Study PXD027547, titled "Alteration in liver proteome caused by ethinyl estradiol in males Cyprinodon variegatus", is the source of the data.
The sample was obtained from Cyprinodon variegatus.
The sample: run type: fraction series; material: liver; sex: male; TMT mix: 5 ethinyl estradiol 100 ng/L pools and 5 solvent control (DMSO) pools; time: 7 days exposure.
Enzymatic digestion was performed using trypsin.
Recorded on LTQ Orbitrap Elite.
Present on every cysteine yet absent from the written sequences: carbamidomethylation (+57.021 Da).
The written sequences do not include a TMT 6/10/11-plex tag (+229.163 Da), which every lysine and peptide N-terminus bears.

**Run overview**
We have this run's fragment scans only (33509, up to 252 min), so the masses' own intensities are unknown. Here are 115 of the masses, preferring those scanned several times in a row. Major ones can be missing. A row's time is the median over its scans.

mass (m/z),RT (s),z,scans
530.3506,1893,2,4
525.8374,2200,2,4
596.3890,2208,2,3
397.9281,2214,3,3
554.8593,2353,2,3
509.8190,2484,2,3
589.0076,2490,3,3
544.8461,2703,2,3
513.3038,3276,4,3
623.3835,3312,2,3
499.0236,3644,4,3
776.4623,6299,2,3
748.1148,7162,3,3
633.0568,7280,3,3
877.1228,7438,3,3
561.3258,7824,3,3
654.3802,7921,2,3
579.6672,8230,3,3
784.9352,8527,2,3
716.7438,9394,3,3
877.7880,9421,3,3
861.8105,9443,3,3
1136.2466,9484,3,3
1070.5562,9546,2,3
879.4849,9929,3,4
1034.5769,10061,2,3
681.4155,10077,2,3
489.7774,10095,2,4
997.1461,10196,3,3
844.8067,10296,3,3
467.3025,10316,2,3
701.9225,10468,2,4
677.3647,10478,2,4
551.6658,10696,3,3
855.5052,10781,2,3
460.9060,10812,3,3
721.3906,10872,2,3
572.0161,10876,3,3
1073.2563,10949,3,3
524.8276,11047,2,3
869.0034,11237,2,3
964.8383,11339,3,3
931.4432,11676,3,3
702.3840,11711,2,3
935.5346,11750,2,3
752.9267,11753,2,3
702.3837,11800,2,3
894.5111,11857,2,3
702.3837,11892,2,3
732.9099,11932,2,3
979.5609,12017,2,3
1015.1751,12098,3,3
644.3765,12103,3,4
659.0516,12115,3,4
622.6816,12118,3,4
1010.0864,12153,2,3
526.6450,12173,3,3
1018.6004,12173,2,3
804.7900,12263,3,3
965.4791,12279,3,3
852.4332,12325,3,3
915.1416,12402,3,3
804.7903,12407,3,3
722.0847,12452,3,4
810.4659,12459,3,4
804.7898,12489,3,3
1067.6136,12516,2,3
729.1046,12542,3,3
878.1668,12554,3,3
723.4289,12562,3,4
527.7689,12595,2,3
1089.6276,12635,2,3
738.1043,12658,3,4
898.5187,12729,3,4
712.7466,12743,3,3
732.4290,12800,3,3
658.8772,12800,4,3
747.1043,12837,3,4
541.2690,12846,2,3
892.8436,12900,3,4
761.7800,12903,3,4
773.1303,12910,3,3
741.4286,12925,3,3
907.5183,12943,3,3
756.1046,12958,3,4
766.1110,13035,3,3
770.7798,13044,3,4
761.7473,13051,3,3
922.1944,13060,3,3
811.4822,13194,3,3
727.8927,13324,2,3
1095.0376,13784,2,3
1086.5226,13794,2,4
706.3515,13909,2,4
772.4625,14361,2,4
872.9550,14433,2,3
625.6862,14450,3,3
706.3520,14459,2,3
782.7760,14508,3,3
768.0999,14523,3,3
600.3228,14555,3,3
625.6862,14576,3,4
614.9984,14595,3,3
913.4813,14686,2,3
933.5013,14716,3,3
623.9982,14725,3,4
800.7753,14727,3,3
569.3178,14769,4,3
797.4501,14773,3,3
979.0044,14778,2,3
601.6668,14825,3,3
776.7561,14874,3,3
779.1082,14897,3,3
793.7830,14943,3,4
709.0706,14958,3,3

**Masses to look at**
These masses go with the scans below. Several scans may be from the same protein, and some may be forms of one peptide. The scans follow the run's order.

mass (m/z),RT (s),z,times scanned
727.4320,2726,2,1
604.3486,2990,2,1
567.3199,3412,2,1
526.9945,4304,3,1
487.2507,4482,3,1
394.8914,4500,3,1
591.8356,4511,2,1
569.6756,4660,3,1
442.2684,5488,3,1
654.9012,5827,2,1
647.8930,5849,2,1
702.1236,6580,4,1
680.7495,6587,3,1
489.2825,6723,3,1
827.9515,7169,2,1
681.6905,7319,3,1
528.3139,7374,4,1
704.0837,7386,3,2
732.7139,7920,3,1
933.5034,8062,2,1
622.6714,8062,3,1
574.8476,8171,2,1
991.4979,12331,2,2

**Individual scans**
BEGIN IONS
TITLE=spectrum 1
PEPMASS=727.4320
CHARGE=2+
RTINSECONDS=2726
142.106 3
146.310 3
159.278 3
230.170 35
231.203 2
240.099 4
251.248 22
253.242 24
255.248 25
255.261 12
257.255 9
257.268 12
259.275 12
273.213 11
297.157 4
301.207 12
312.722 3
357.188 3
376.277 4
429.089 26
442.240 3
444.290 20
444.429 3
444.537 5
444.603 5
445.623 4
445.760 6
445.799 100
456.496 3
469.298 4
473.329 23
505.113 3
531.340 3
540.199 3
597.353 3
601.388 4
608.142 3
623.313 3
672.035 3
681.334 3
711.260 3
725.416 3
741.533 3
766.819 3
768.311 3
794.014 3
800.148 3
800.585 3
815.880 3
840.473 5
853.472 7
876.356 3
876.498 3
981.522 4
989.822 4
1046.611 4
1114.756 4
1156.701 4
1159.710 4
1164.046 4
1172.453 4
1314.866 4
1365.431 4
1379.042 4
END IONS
Plausible peptides:
- APAQQQQPK 0.99
From: Splicing factor proline/glutamine-rich (A0A3Q2DCP4)
Peaks accounted for:
mz,ion
230.170,intact tag
473.329,y2+
301.207,b1+
273.213,a1+
853.472,b6+
840.473,y5-NH3+
376.277,y1+
601.388,y3+
469.298,b3+
725.416,b5+
597.353,b4+

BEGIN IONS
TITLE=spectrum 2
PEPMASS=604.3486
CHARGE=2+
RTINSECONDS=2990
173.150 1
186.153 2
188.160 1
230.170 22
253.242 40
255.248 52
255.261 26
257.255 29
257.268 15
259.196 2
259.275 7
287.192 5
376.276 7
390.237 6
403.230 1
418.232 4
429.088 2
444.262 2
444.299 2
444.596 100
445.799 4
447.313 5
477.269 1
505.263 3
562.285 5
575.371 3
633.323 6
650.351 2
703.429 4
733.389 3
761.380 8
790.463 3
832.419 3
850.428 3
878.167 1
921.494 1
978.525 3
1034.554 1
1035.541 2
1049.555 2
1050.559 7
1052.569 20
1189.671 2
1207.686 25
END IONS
Plausible peptides:
- GMSGAQAK 0.90
From: Urocanate hydratase (A0A3Q2CGQ3)
Peaks accounted for:
mz,ion
1207.686,prec+
230.170,intact tag
761.380,b6+
376.276,y1+
633.323,b5+
390.237,a2+
287.192,b1+
562.285,b4+
447.313,y2+
418.232,b2+
703.429,y5+
575.371,y3+
505.263,b3+
832.419,b7+
790.463,y6+
733.389,a6+
259.196,a1+
477.269,a3+
921.494,y7+

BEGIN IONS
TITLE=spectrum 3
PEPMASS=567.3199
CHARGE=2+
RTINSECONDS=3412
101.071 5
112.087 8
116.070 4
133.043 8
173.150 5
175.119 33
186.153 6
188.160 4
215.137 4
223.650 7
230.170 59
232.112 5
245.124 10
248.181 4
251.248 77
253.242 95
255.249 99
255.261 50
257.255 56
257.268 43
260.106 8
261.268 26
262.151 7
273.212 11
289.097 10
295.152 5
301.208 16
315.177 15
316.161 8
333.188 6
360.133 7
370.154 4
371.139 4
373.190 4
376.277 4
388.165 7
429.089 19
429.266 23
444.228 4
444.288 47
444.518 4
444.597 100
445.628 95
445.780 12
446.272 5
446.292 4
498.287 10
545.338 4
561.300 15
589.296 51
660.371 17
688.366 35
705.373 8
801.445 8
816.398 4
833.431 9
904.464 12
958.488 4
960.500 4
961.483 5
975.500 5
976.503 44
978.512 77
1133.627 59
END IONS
Plausible peptides:
- AQCVIASR 0.99
From: 2,4-dienoyl-CoA reductase [(3E)-enoyl-CoA-producing], mitochondrial (A0A3Q2GQQ0)
Peaks accounted for:
mz,ion
230.170,intact tag
1133.627,prec+
589.296,b3+
688.366,b4+
175.119,y1+
429.266,b2+
660.371,a4+
301.208,b1+
315.177,y3-H2O+
561.300,a3+
273.212,a1+
245.124,y2-NH3+
833.431,y7+
133.043,imm C(cam)
705.373,y6+
316.161,y3-NH3+
112.087,imm R-NH3
801.445,b5+
262.151,y2+
333.188,y3+
446.272,y4+
101.071,imm Q
816.398,y7-NH3+
545.338,y5+

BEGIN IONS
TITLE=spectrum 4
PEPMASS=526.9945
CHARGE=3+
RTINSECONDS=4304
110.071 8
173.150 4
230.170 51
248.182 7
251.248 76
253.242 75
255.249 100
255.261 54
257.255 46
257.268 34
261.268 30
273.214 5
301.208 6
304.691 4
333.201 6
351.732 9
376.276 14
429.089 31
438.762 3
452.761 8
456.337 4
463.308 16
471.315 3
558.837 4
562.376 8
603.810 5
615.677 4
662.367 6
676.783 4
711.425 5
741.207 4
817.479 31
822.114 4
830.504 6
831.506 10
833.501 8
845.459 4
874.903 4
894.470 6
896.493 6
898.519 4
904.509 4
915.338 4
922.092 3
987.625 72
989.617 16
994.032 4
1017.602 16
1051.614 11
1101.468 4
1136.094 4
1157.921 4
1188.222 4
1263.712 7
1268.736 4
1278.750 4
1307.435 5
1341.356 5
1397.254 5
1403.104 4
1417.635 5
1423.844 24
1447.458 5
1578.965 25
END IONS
Plausible peptides:
- KDDSLVSK 0.90
From: Nucleoporin NUP53 (A0A3Q2C812)
Peaks accounted for:
mz,ion
230.170,intact tag
817.479,b3+
1578.965,prec+
1017.602,b5+
463.308,y2+
376.276,y1+
351.732,b2++
562.376,y3+
452.761,b4++
904.509,b4+
558.837,b6++

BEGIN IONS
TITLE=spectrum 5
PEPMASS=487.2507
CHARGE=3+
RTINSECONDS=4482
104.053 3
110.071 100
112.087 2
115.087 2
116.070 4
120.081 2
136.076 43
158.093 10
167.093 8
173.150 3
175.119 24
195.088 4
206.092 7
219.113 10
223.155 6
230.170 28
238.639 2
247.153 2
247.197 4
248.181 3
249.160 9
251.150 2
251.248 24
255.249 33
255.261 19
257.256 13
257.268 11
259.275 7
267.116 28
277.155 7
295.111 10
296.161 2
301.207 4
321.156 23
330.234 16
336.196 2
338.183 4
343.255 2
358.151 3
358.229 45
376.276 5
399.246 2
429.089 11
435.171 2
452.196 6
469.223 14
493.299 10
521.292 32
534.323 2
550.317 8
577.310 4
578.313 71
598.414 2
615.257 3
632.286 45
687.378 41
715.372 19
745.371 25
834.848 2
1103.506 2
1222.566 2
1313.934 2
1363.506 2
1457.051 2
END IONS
Plausible peptides:
- QYGHIYMYR 0.99
From: Urocanate hydratase (A0A3Q2CGQ3)
Peaks accounted for:
mz,ion
110.071,imm H
578.313,b3+
358.229,b1+
632.286,y4+
136.076,imm Y
687.378,a4+
521.292,b2+
230.170,intact tag
267.116,int(YM-CO)
745.371,y5+
175.119,y1+
321.156,y2-NH3+
715.372,b4+
330.234,a1+
469.223,y3+
493.299,a2+
295.111,int(YM)
158.093,y1-NH3+
249.160,int(IY-CO)
550.317,a3+
167.093,int(GH-CO)
277.155,int(IY)
452.196,y3-NH3+
223.155,int(HI-CO)
195.088,int(GH)
338.183,y2+
615.257,y4-NH3+
358.151,int(YGH)
104.053,imm M
112.087,imm R-NH3
251.150,int(HI)

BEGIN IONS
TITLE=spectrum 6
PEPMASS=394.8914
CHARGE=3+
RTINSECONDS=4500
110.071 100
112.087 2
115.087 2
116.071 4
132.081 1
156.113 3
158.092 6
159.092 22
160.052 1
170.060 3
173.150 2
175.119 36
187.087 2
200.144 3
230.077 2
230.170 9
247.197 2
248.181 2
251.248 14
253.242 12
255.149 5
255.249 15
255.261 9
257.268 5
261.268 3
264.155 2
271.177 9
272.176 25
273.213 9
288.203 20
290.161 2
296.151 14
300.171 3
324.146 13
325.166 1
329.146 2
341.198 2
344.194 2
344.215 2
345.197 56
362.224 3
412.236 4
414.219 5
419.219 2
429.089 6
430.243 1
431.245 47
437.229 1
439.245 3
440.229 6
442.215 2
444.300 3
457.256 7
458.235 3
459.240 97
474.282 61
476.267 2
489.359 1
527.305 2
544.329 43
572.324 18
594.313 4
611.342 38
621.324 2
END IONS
Plausible peptides:
- DNIHWIR 0.98
From: Urocanate hydratase (A0A3Q2CGQ3)
Peaks accounted for:
mz,ion
110.071,imm H
459.240,b2+
474.282,y3+
345.197,b1+
431.245,a2+
544.329,a3+
611.342,y4+
175.119,y1+
272.176,int(WI-CO)
159.092,imm W
288.203,y2+
572.324,b3+
296.151,int(HW-CO)
324.146,int(HW)
271.177,y2-NH3+
230.170,intact tag
457.256,y3-NH3+
158.092,y1-NH3+
594.313,y4-NH3+
300.171,int(WI)
442.215,b2-NH3+
112.087,imm R-NH3
437.229,int(IHW)

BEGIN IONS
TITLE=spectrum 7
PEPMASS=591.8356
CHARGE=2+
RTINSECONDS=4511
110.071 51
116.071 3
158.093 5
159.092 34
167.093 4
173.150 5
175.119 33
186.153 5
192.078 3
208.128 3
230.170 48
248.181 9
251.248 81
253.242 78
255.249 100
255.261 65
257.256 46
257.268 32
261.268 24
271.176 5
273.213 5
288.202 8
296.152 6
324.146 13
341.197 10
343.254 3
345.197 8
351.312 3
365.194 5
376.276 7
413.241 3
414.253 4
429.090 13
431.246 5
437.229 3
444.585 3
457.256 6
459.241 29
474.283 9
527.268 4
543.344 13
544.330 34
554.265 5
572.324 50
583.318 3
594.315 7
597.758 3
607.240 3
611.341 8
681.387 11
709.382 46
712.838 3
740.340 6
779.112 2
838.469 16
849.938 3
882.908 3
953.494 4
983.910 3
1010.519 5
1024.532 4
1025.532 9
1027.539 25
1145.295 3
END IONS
The same neutral mass as scan 6, at another charge and at about the same time. Recurring here: that scan's b1+, b2+, b3+, y1+, y2+, y3+ and y4+.
Plausible peptides:
- DNIHWIR 0.99
From: Urocanate hydratase (A0A3Q2CGQ3)
Peaks accounted for:
mz,ion
110.071,imm H
572.324,b3+
230.170,intact tag
709.382,b4+
159.092,imm W
544.330,a3+
175.119,y1+
459.241,b2+
838.469,y6+
681.387,a4+
474.283,y3+
345.197,b1+
611.341,y4+
288.202,y2+
594.315,y4-NH3+
457.256,y3-NH3+
431.246,a2+
158.093,y1-NH3+
271.176,y2-NH3+
365.194,int(NIH)
437.229,int(IHW)
583.318,prec-NH3++

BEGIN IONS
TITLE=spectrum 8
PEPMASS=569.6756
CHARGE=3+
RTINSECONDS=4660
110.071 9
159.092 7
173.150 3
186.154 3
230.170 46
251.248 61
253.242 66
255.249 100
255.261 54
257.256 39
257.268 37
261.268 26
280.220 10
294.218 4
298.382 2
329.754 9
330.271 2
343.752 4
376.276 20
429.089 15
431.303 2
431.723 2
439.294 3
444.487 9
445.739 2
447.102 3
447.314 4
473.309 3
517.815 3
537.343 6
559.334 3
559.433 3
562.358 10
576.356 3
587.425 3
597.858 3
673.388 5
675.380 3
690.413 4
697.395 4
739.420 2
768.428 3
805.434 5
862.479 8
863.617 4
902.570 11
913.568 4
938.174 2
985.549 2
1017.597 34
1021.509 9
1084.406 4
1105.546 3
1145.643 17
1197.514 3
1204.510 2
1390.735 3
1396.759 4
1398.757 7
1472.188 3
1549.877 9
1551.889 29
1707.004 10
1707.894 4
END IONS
Plausible peptides:
- KVTDDQWK 0.99
From: 2,4-dienoyl-CoA reductase [(3E)-enoyl-CoA-producing], mitochondrial (A0A3Q2GQQ0)
Peaks accounted for:
mz,ion
230.170,intact tag
1017.597,b5+
376.276,y1+
1145.643,b6+
902.570,b4+
1707.004,prec+
562.358,y2+
1021.509,y6+
159.092,imm W
673.388,y3-NH3+
805.434,y4+
690.413,y3+
294.218,b1++
343.752,b2++
587.425,b1+
559.433,a1+

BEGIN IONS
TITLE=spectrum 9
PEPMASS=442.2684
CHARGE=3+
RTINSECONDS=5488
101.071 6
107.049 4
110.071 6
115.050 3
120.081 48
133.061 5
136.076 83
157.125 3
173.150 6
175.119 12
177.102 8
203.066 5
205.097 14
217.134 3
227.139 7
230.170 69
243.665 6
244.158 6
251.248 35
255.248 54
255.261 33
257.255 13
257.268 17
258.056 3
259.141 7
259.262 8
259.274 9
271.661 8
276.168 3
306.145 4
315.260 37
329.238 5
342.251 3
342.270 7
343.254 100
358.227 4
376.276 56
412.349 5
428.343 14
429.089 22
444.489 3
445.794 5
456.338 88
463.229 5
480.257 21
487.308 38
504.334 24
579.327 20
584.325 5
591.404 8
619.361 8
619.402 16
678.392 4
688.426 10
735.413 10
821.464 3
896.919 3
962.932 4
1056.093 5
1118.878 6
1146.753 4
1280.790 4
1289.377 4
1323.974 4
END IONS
Plausible peptides:
- ILYSDQK 0.98
From: Urocanate hydratase (A0A3Q2CGQ3)
Peaks accounted for:
mz,ion
343.254,b1+
456.338,b2+
136.076,imm Y
230.170,intact tag
376.276,y1+
487.308,y2-NH3+
315.260,a1+
504.334,y2+
619.402,b3+
428.343,a2+
688.426,b4-H2O+
619.361,y3+
591.404,a3+
101.071,imm Q
244.158,y2-NH3++
203.066,int(SD)
821.464,b5+

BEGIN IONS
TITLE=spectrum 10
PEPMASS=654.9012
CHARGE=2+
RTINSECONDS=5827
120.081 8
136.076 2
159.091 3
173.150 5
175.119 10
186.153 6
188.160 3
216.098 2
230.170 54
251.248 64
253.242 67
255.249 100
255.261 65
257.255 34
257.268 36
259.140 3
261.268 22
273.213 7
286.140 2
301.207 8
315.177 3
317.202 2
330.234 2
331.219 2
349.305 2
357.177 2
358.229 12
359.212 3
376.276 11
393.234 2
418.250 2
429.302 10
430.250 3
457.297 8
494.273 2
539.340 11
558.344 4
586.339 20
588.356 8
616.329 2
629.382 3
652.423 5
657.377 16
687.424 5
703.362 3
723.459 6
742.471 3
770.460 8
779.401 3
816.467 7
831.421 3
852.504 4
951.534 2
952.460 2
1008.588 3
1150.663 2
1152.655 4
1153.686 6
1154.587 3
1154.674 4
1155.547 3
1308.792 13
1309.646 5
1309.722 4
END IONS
Plausible peptides:
- AGVEALYK 0.99
From: 2,4-dienoyl-CoA reductase [(3E)-enoyl-CoA-producing], mitochondrial (A0A3Q2GQQ0)
Peaks accounted for:
mz,ion
230.170,intact tag
586.339,b4+
657.377,b5+
1308.792,prec+
358.229,b2+
539.340,y2+
376.276,y1+
429.302,a3+
457.297,b3+
770.460,b6+
301.207,b1+
273.213,a1+
723.459,y4+
652.423,y3+
852.504,y5+
558.344,a4+
629.382,a5+
1008.588,y7+
742.471,a6+
330.234,a2+
136.076,imm Y

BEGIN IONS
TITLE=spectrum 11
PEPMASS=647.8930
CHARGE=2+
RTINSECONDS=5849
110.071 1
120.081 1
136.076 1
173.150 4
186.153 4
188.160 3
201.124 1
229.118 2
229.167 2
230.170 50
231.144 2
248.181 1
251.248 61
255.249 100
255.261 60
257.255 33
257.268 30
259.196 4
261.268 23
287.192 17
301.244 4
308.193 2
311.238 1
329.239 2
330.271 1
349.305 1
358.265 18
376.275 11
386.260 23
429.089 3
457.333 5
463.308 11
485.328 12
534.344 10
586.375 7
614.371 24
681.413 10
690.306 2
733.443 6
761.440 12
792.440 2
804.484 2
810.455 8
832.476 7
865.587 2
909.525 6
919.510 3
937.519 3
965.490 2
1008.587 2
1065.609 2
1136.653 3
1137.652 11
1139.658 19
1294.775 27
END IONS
Plausible peptides:
- GVVEFASK 0.99
From: Splicing factor proline/glutamine-rich (A0A3Q2DCP4)
Peaks accounted for:
mz,ion
230.170,intact tag
1294.775,prec+
614.371,b4+
386.260,b2+
358.265,a2+
287.192,b1+
485.328,b3+
761.440,b5+
463.308,y2+
376.275,y1+
534.344,y3+
681.413,y4+
810.455,y5+
832.476,b6+
586.375,a4+
909.525,y6+
733.443,a5+
457.333,a3+
259.196,a1+
919.510,b7+
804.484,a6+
1008.587,y7+
792.440,y5-H2O+
120.081,imm F

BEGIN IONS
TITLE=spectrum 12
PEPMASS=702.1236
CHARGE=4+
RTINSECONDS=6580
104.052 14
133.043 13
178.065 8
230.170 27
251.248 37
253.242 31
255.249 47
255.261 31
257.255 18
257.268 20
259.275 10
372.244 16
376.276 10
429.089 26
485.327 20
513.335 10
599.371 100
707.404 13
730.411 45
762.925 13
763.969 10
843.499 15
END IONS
Plausible peptides:
- AALNMLTCCQAEDLKDHK 0.90
From: C-factor-like (A0A3Q2CLN1)
Peaks accounted for:
mz,ion
599.371,b4+
730.411,b5+
230.170,intact tag
485.327,b3+
372.244,b2+
843.499,b6+
104.052,imm M
133.043,imm C(cam)
707.404,y8++
762.925,y9-NH3++
513.335,y2+
376.276,y1+

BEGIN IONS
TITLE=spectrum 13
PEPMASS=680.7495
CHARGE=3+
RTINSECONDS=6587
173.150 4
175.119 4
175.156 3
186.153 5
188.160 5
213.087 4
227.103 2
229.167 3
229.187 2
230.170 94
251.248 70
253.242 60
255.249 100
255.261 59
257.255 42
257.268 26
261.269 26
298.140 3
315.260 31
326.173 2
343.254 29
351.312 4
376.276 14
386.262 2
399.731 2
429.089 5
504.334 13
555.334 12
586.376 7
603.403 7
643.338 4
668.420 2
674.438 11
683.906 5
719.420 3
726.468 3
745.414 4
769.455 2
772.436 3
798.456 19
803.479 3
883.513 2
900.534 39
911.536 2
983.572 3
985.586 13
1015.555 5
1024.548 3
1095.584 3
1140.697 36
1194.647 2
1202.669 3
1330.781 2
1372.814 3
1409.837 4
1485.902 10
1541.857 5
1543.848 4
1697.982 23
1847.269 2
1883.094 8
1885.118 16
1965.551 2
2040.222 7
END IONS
Plausible peptides:
- LPDLKDPEAVQK 0.99
From: Translocase of outer mitochondrial membrane 20b (A0A3Q2DPD4)
Peaks accounted for:
mz,ion
230.170,intact tag
900.534,y6+
1140.697,b6+
315.260,a1+
343.254,b1+
1697.982,y11+
798.456,int(PDLKD)
376.276,y1+
504.334,y2+
555.334,b3+
674.438,y4+
1485.902,y9+
586.376,y3-NH3+
2040.222,prec+
603.403,y3+
1015.555,y7+
683.906,b8++
803.479,y5+
719.420,b9++
298.140,int(PEA)
1372.814,y8+
326.173,int(PDL)
668.420,b4+
883.513,y6-NH3+

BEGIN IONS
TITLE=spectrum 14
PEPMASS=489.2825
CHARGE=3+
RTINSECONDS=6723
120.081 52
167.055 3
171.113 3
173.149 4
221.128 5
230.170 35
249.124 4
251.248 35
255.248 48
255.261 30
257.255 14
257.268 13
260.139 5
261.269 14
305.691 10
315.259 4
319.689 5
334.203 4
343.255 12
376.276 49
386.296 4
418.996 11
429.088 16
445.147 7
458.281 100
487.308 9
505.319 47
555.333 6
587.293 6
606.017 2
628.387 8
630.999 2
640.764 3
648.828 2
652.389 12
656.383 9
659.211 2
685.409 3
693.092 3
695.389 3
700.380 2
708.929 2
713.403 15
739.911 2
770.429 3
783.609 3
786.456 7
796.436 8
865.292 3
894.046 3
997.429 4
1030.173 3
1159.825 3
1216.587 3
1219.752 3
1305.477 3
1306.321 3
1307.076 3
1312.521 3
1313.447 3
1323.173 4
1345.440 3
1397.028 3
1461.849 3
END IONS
Plausible peptides:
- LDPTGTFEK 0.99
From: 2,4-dienoyl-CoA reductase [(3E)-enoyl-CoA-producing], mitochondrial (A0A3Q2GQQ0)
Peaks accounted for:
mz,ion
458.281,b2+
120.081,imm F
376.276,y1+
505.319,y2+
230.170,intact tag
713.403,b5+
343.255,b1+
652.389,y3+
656.383,b4+
487.308,y2-H2O+
628.387,a4+
796.436,b6-H2O+
555.333,b3+
221.128,int(TF-CO)
315.259,a1+
249.124,int(TF)
685.409,a5+
695.389,b5-H2O+

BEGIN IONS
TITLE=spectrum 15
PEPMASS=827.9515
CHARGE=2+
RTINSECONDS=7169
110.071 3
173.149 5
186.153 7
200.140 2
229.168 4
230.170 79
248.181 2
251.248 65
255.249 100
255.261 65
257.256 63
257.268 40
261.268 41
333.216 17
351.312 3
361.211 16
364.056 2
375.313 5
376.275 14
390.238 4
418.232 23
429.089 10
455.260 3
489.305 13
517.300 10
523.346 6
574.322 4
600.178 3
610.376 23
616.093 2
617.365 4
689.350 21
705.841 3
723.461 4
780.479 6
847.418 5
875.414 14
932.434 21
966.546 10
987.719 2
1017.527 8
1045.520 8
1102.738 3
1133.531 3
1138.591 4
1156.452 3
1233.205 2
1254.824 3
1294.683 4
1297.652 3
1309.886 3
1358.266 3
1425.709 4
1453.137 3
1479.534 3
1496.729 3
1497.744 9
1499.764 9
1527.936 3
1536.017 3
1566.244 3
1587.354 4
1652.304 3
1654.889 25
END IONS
Plausible peptides:
- MGVGDGEGISFK 0.99
From: Protein S100-A14-like (A0A3Q2EJB7)
Peaks accounted for:
mz,ion
230.170,intact tag
1654.889,prec+
610.376,y3+
418.232,b2+
689.350,b5+
932.434,b8+
333.216,a1+
361.211,b1+
376.275,y1+
875.414,b7+
489.305,a3+
517.300,b3+
966.546,y7+
1017.527,a9+
1045.520,b9+
780.479,y5+
523.346,y2+
847.418,a7+
1138.591,y9+
574.322,b4+
723.461,y4+
390.238,a2+
1294.683,y11+

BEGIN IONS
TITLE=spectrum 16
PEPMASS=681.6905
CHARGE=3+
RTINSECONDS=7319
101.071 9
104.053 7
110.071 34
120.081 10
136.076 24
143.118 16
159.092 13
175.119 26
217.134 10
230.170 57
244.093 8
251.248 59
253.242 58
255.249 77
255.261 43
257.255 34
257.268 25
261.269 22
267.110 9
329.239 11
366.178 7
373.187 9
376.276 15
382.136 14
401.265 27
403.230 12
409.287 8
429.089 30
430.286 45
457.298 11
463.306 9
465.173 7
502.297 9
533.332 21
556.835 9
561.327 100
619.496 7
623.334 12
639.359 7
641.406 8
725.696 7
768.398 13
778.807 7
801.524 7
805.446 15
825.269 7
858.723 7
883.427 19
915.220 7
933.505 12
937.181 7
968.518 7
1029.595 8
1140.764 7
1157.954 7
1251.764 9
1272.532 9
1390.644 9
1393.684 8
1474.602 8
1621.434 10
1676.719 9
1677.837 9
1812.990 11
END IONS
Plausible peptides:
- VTMPFQVQDEHVLDR 0.99
From: Urocanate hydratase (A0A3Q2CGQ3)
Peaks accounted for:
mz,ion
561.327,b3+
230.170,intact tag
430.286,b2+
110.071,imm H
175.119,y1+
533.332,a3+
883.427,y7+
805.446,b5+
382.136,int(DEH)
768.398,y6+
403.230,y3+
933.505,b6+
329.239,b1+
120.081,imm F
101.071,imm Q
502.297,y4+
373.187,int(PFQ)
104.053,imm M
366.178,int(EHV)
639.359,y5+

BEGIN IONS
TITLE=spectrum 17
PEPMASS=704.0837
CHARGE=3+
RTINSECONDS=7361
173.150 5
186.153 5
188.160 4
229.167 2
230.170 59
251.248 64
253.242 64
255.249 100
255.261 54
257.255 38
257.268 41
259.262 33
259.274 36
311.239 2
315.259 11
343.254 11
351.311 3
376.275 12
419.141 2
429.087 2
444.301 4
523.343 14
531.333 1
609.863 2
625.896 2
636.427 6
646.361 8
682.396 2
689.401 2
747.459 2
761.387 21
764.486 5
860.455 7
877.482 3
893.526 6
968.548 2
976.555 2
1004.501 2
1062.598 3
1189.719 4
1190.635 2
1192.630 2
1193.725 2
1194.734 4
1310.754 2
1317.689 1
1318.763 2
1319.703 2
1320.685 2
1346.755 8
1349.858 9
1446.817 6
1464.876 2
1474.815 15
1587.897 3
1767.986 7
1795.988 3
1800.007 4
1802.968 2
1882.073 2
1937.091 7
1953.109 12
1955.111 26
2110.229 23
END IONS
Plausible peptides:
- LTSDDVKEQIFK 0.99
From: Small ribosomal subunit protein uS15 (A0A3Q2D2B5)
Peaks accounted for:
mz,ion
230.170,intact tag
2110.229,prec+
761.387,b5+
1474.815,b9+
523.343,y2+
376.275,y1+
343.254,b1+
315.259,a1+
1349.858,y7+
646.361,b4+
1346.755,b8+
860.455,b6+
1767.986,y11+
1446.817,a9+
893.526,y5+
636.427,y3+
764.486,y4+
444.301,b2+
1587.897,b10+
1318.763,a8+
747.459,y4-NH3+
1464.876,y8+
625.896,y6++
531.333,b3+

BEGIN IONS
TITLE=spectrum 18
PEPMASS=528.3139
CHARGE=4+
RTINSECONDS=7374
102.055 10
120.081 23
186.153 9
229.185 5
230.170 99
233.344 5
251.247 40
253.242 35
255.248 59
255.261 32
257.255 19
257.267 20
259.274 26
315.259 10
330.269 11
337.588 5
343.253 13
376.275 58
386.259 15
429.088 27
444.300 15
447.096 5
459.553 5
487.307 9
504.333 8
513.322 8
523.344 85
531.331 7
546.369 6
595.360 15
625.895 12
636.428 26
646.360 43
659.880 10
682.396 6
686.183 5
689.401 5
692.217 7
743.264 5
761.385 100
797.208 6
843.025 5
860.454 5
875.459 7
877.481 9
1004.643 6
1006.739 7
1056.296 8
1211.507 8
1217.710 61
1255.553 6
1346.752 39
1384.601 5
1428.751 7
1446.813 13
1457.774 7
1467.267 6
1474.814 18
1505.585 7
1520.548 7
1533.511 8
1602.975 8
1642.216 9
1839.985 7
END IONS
Same neutral mass as scan 17, at another charge and at about the same time. The peaks in common include that scan's b5+, b6+, b8+, b9+, y1+, y2+, y3+ and y6++.
Plausible peptides:
- LTSDDVKEQIFK 0.99
From: Small ribosomal subunit protein uS15 (A0A3Q2D2B5)
Peaks accounted for:
mz,ion
761.385,b5+
230.170,intact tag
523.344,y2+
1217.710,b7+
376.275,y1+
646.360,b4+
1346.752,b8+
636.428,y3+
120.081,imm F
1474.814,b9+
444.300,b2+
1446.813,a9+
343.253,b1+
625.895,y6++
315.259,a1+
102.055,imm E
487.307,int(KE)
513.322,b3-H2O+
531.331,b3+
1457.774,b9-NH3+
860.454,b6+

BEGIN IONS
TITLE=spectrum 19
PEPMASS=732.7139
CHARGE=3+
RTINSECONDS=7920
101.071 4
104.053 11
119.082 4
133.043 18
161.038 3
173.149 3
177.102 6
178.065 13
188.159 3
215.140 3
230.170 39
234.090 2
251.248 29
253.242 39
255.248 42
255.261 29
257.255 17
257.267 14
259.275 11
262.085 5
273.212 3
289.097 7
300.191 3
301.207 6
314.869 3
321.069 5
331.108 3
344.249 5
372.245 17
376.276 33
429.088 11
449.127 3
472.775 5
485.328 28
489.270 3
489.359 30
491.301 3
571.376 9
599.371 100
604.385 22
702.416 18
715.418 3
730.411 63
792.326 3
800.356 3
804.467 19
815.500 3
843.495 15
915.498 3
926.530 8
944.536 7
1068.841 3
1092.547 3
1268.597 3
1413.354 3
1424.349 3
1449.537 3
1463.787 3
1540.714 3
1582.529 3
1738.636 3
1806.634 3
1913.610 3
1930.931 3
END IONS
Relative to scan 12, this peptide measures about 609.35 Da lighter. Recurring here: scan 12's b2+, b3+, b4+, b5+, b6+ and y1+.
Plausible peptides:
- AALNMLTCCQAEDLK 0.99
From: C-factor-like (A0A3Q2CLN1)
Peaks accounted for:
mz,ion
599.371,b4+
730.411,b5+
230.170,intact tag
376.276,y1+
489.359,y2+
485.328,b3+
604.385,y3+
804.467,y5+
702.416,a5+
133.043,imm C(cam)
372.245,b2+
843.495,b6+
104.053,imm M
571.376,a4+
926.530,b7-H2O+
944.536,b7+
289.097,int(CQ)
301.207,b1+
262.085,int(TC)
344.249,a2+
321.069,int(CC)
101.071,imm Q
715.418,y4-H2O+
1092.547,y7+
815.500,a6+
273.212,a1+
449.127,int(CCQ)
915.498,y6-NH3+
215.140,int(LT)
234.090,int(TC-CO)

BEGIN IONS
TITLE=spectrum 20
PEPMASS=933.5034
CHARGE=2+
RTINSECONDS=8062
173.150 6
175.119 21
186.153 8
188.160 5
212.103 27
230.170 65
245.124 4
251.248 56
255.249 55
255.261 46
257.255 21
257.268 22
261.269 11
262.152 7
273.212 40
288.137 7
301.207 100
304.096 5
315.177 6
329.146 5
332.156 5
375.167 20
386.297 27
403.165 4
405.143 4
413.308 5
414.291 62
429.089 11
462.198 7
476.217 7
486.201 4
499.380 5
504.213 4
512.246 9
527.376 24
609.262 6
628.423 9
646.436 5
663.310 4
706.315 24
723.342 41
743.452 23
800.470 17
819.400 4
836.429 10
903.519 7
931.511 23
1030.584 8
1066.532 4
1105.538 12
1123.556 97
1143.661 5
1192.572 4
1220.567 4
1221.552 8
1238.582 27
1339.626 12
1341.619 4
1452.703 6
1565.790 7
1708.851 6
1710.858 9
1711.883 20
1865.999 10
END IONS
Plausible peptides:
- AIITN(+0.98)GMVIPNYSSR 0.99
From: Urocanate hydratase (A0A3Q2CGQ3)
Peaks accounted for:
mz,ion
301.207,b1+
1123.556,y10+
230.170,intact tag
414.291,b2+
723.342,y6+
273.212,a1+
1238.582,y11+
212.103,int(PN)
386.297,a2+
527.376,b3+
706.315,y6-NH3+
931.511,b7+
743.452,b5+
175.119,y1+
375.167,int(PNY)
800.470,b6+
1105.538,y10-H2O+
1339.626,y12+
1865.999,prec+
836.429,y7+
512.246,y4+
628.423,b4+
1221.552,y11-NH3+
1030.584,b8+
1565.790,y14+
288.137,int(GMV)
462.198,int(PNYS)
262.152,y2+
903.519,a7+
1452.703,y13+
609.262,y5-NH3+
499.380,a3+
304.096,int(N(+0.98)GM)
332.156,y3-NH3+
1143.661,b9+
819.400,y7-NH3+
1066.532,y9+
403.165,int(N(+0.98)GMV)
245.124,y2-NH3+
405.143,int(TN(+0.98)GM)
1220.567,y11-H2O+

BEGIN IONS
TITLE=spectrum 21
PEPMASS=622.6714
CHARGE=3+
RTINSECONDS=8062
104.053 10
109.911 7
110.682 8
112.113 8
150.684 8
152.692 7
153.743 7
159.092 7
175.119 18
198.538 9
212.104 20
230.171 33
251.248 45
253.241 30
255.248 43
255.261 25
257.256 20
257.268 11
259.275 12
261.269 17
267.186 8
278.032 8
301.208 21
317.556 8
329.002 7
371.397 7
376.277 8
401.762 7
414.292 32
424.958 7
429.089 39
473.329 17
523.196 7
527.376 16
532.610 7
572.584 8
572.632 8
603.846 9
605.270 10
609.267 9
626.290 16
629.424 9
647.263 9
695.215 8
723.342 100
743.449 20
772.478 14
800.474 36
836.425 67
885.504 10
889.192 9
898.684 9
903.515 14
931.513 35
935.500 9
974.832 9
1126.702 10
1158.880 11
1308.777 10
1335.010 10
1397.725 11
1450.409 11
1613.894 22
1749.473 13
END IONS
The same neutral mass as scan 20, in a different charge state and at about the same time. Recurring here: scan 20's b2+, b3+, b5+, b6+, b7+, y1+, y6+ and y7+.
Plausible peptides:
- AIITN(+0.98)GMVIPNYSSR 0.98
From: Urocanate hydratase (A0A3Q2CGQ3)
Peaks accounted for:
mz,ion
723.342,y6+
836.425,y7+
800.474,b6+
931.513,b7+
230.171,intact tag
414.292,b2+
301.208,b1+
743.449,b5+
175.119,y1+
626.290,y5+
527.376,b3+
903.515,a7+
772.478,a6+
104.053,imm M
935.500,y8+
609.267,y5-NH3+

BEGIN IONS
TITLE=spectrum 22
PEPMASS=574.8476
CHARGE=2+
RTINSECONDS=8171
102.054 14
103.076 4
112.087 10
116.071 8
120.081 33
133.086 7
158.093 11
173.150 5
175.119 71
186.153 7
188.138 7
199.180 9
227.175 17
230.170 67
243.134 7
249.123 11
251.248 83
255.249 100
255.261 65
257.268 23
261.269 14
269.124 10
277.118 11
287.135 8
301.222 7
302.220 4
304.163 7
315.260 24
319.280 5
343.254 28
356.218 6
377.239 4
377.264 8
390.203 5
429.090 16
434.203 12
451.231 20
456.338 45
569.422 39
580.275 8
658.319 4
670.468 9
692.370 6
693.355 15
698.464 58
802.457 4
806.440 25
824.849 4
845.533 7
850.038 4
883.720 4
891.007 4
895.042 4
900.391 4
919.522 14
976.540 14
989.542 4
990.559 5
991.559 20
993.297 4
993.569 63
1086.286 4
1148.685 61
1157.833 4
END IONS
Plausible peptides:
- LLLEFER 0.99
From: Urocanate hydratase (A0A3Q2CGQ3)
Peaks accounted for:
mz,ion
175.119,y1+
230.170,intact tag
1148.685,prec+
698.464,b4+
456.338,b2+
569.422,b3+
120.081,imm F
343.254,b1+
806.440,y6+
315.260,a1+
451.231,y3+
693.355,y5+
102.054,imm E
434.203,y3-NH3+
158.093,y1-NH3+
112.087,imm R-NH3
670.468,a4+
287.135,y2-NH3+
580.275,y4+
845.533,b5+
304.163,y2+
356.218,int(LLE)
390.203,int(LEF)

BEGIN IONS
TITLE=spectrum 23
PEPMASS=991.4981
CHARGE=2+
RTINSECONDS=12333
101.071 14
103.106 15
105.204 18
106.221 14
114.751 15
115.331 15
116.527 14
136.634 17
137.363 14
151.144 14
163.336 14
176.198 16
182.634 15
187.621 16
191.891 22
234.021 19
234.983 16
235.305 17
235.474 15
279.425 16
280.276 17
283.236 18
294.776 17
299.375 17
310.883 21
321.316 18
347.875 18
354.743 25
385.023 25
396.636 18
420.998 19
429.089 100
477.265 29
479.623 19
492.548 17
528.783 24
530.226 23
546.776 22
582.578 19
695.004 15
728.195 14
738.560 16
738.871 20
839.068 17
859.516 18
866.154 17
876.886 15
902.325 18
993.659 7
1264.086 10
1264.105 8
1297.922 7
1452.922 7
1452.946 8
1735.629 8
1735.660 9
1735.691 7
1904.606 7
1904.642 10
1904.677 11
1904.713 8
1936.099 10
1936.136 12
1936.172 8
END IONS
Plausible peptides: unassigned

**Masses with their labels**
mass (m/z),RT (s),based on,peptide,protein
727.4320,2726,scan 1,APAQQQQPK,Splicing factor proline/glutamine-rich (A0A3Q2DCP4)
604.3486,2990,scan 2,GMSGAQAK,Urocanate hydratase (A0A3Q2CGQ3)
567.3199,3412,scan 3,AQCVIASR,"2,4-dienoyl-CoA reductase [(3E)-enoyl-CoA-producing], mitochondrial (A0A3Q2GQQ0)"
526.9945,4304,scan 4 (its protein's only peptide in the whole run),KDDSLVSK,Nucleoporin NUP53 (A0A3Q2C812) (rests on one peptide)
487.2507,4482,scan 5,QYGHIYMYR,Urocanate hydratase (A0A3Q2CGQ3)
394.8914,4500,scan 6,DNIHWIR,Urocanate hydratase (A0A3Q2CGQ3)
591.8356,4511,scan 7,DNIHWIR,Urocanate hydratase (A0A3Q2CGQ3)
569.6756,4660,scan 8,KVTDDQWK,"2,4-dienoyl-CoA reductase [(3E)-enoyl-CoA-producing], mitochondrial (A0A3Q2GQQ0)"
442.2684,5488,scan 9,ILYSDQK,Urocanate hydratase (A0A3Q2CGQ3)
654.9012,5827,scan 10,AGVEALYK,"2,4-dienoyl-CoA reductase [(3E)-enoyl-CoA-producing], mitochondrial (A0A3Q2GQQ0)"
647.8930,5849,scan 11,GVVEFASK,Splicing factor proline/glutamine-rich (A0A3Q2DCP4)
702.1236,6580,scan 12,AALNMLTCCQAEDLKDHK,C-factor-like (A0A3Q2CLN1)
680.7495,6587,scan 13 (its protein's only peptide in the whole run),LPDLKDPEAVQK,Translocase of outer mitochondrial membrane 20b (A0A3Q2DPD4) (rests on one peptide)
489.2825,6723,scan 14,LDPTGTFEK,"2,4-dienoyl-CoA reductase [(3E)-enoyl-CoA-producing], mitochondrial (A0A3Q2GQQ0)"
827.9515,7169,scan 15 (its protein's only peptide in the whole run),MGVGDGEGISFK,Protein S100-A14-like (A0A3Q2EJB7) (rests on one peptide)
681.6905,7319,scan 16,VTMPFQVQDEHVLDR,Urocanate hydratase (A0A3Q2CGQ3)
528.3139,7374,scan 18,LTSDDVKEQIFK,Small ribosomal subunit protein uS15 (A0A3Q2D2B5)
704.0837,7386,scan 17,LTSDDVKEQIFK,Small ribosomal subunit protein uS15 (A0A3Q2D2B5)
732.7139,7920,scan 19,AALNMLTCCQAEDLK,C-factor-like (A0A3Q2CLN1)
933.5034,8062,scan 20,AIITN(+0.98)GMVIPNYSSR,Urocanate hydratase (A0A3Q2CGQ3)
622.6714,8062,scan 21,AIITN(+0.98)GMVIPNYSSR,Urocanate hydratase (A0A3Q2CGQ3)
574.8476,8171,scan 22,LLLEFER,Urocanate hydratase (A0A3Q2CGQ3)
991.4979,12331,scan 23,unknown,-

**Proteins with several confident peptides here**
- Scans 1 and 11: 2 peptides of Splicing factor proline/glutamine-rich (A0A3Q2DCP4). These scans cover residues 98-106 and 466-473 of its 743 residues.
- Scans 2, 5, 6, 7, 9, 16, 20, 21 and 22: 7 peptides of Urocanate hydratase (A0A3Q2CGQ3). These scans cover residues 70-78, 174-188, 251-258, 325-331, 489-495, 510-516 and 657-671 of its 675 residues.
- Scans 3, 8, 10 and 14: 4 peptides of 2,4-dienoyl-CoA reductase [(3E)-enoyl-CoA-producing], mitochondrial (A0A3Q2GQQ0). These scans cover residues 98-105, 229-236, 266-274 and 330-337 of its 349 residues.
- Scans 12 and 19: 2 peptides of C-factor-like (A0A3Q2CLN1). These scans cover residues 38-55 of its 111 residues.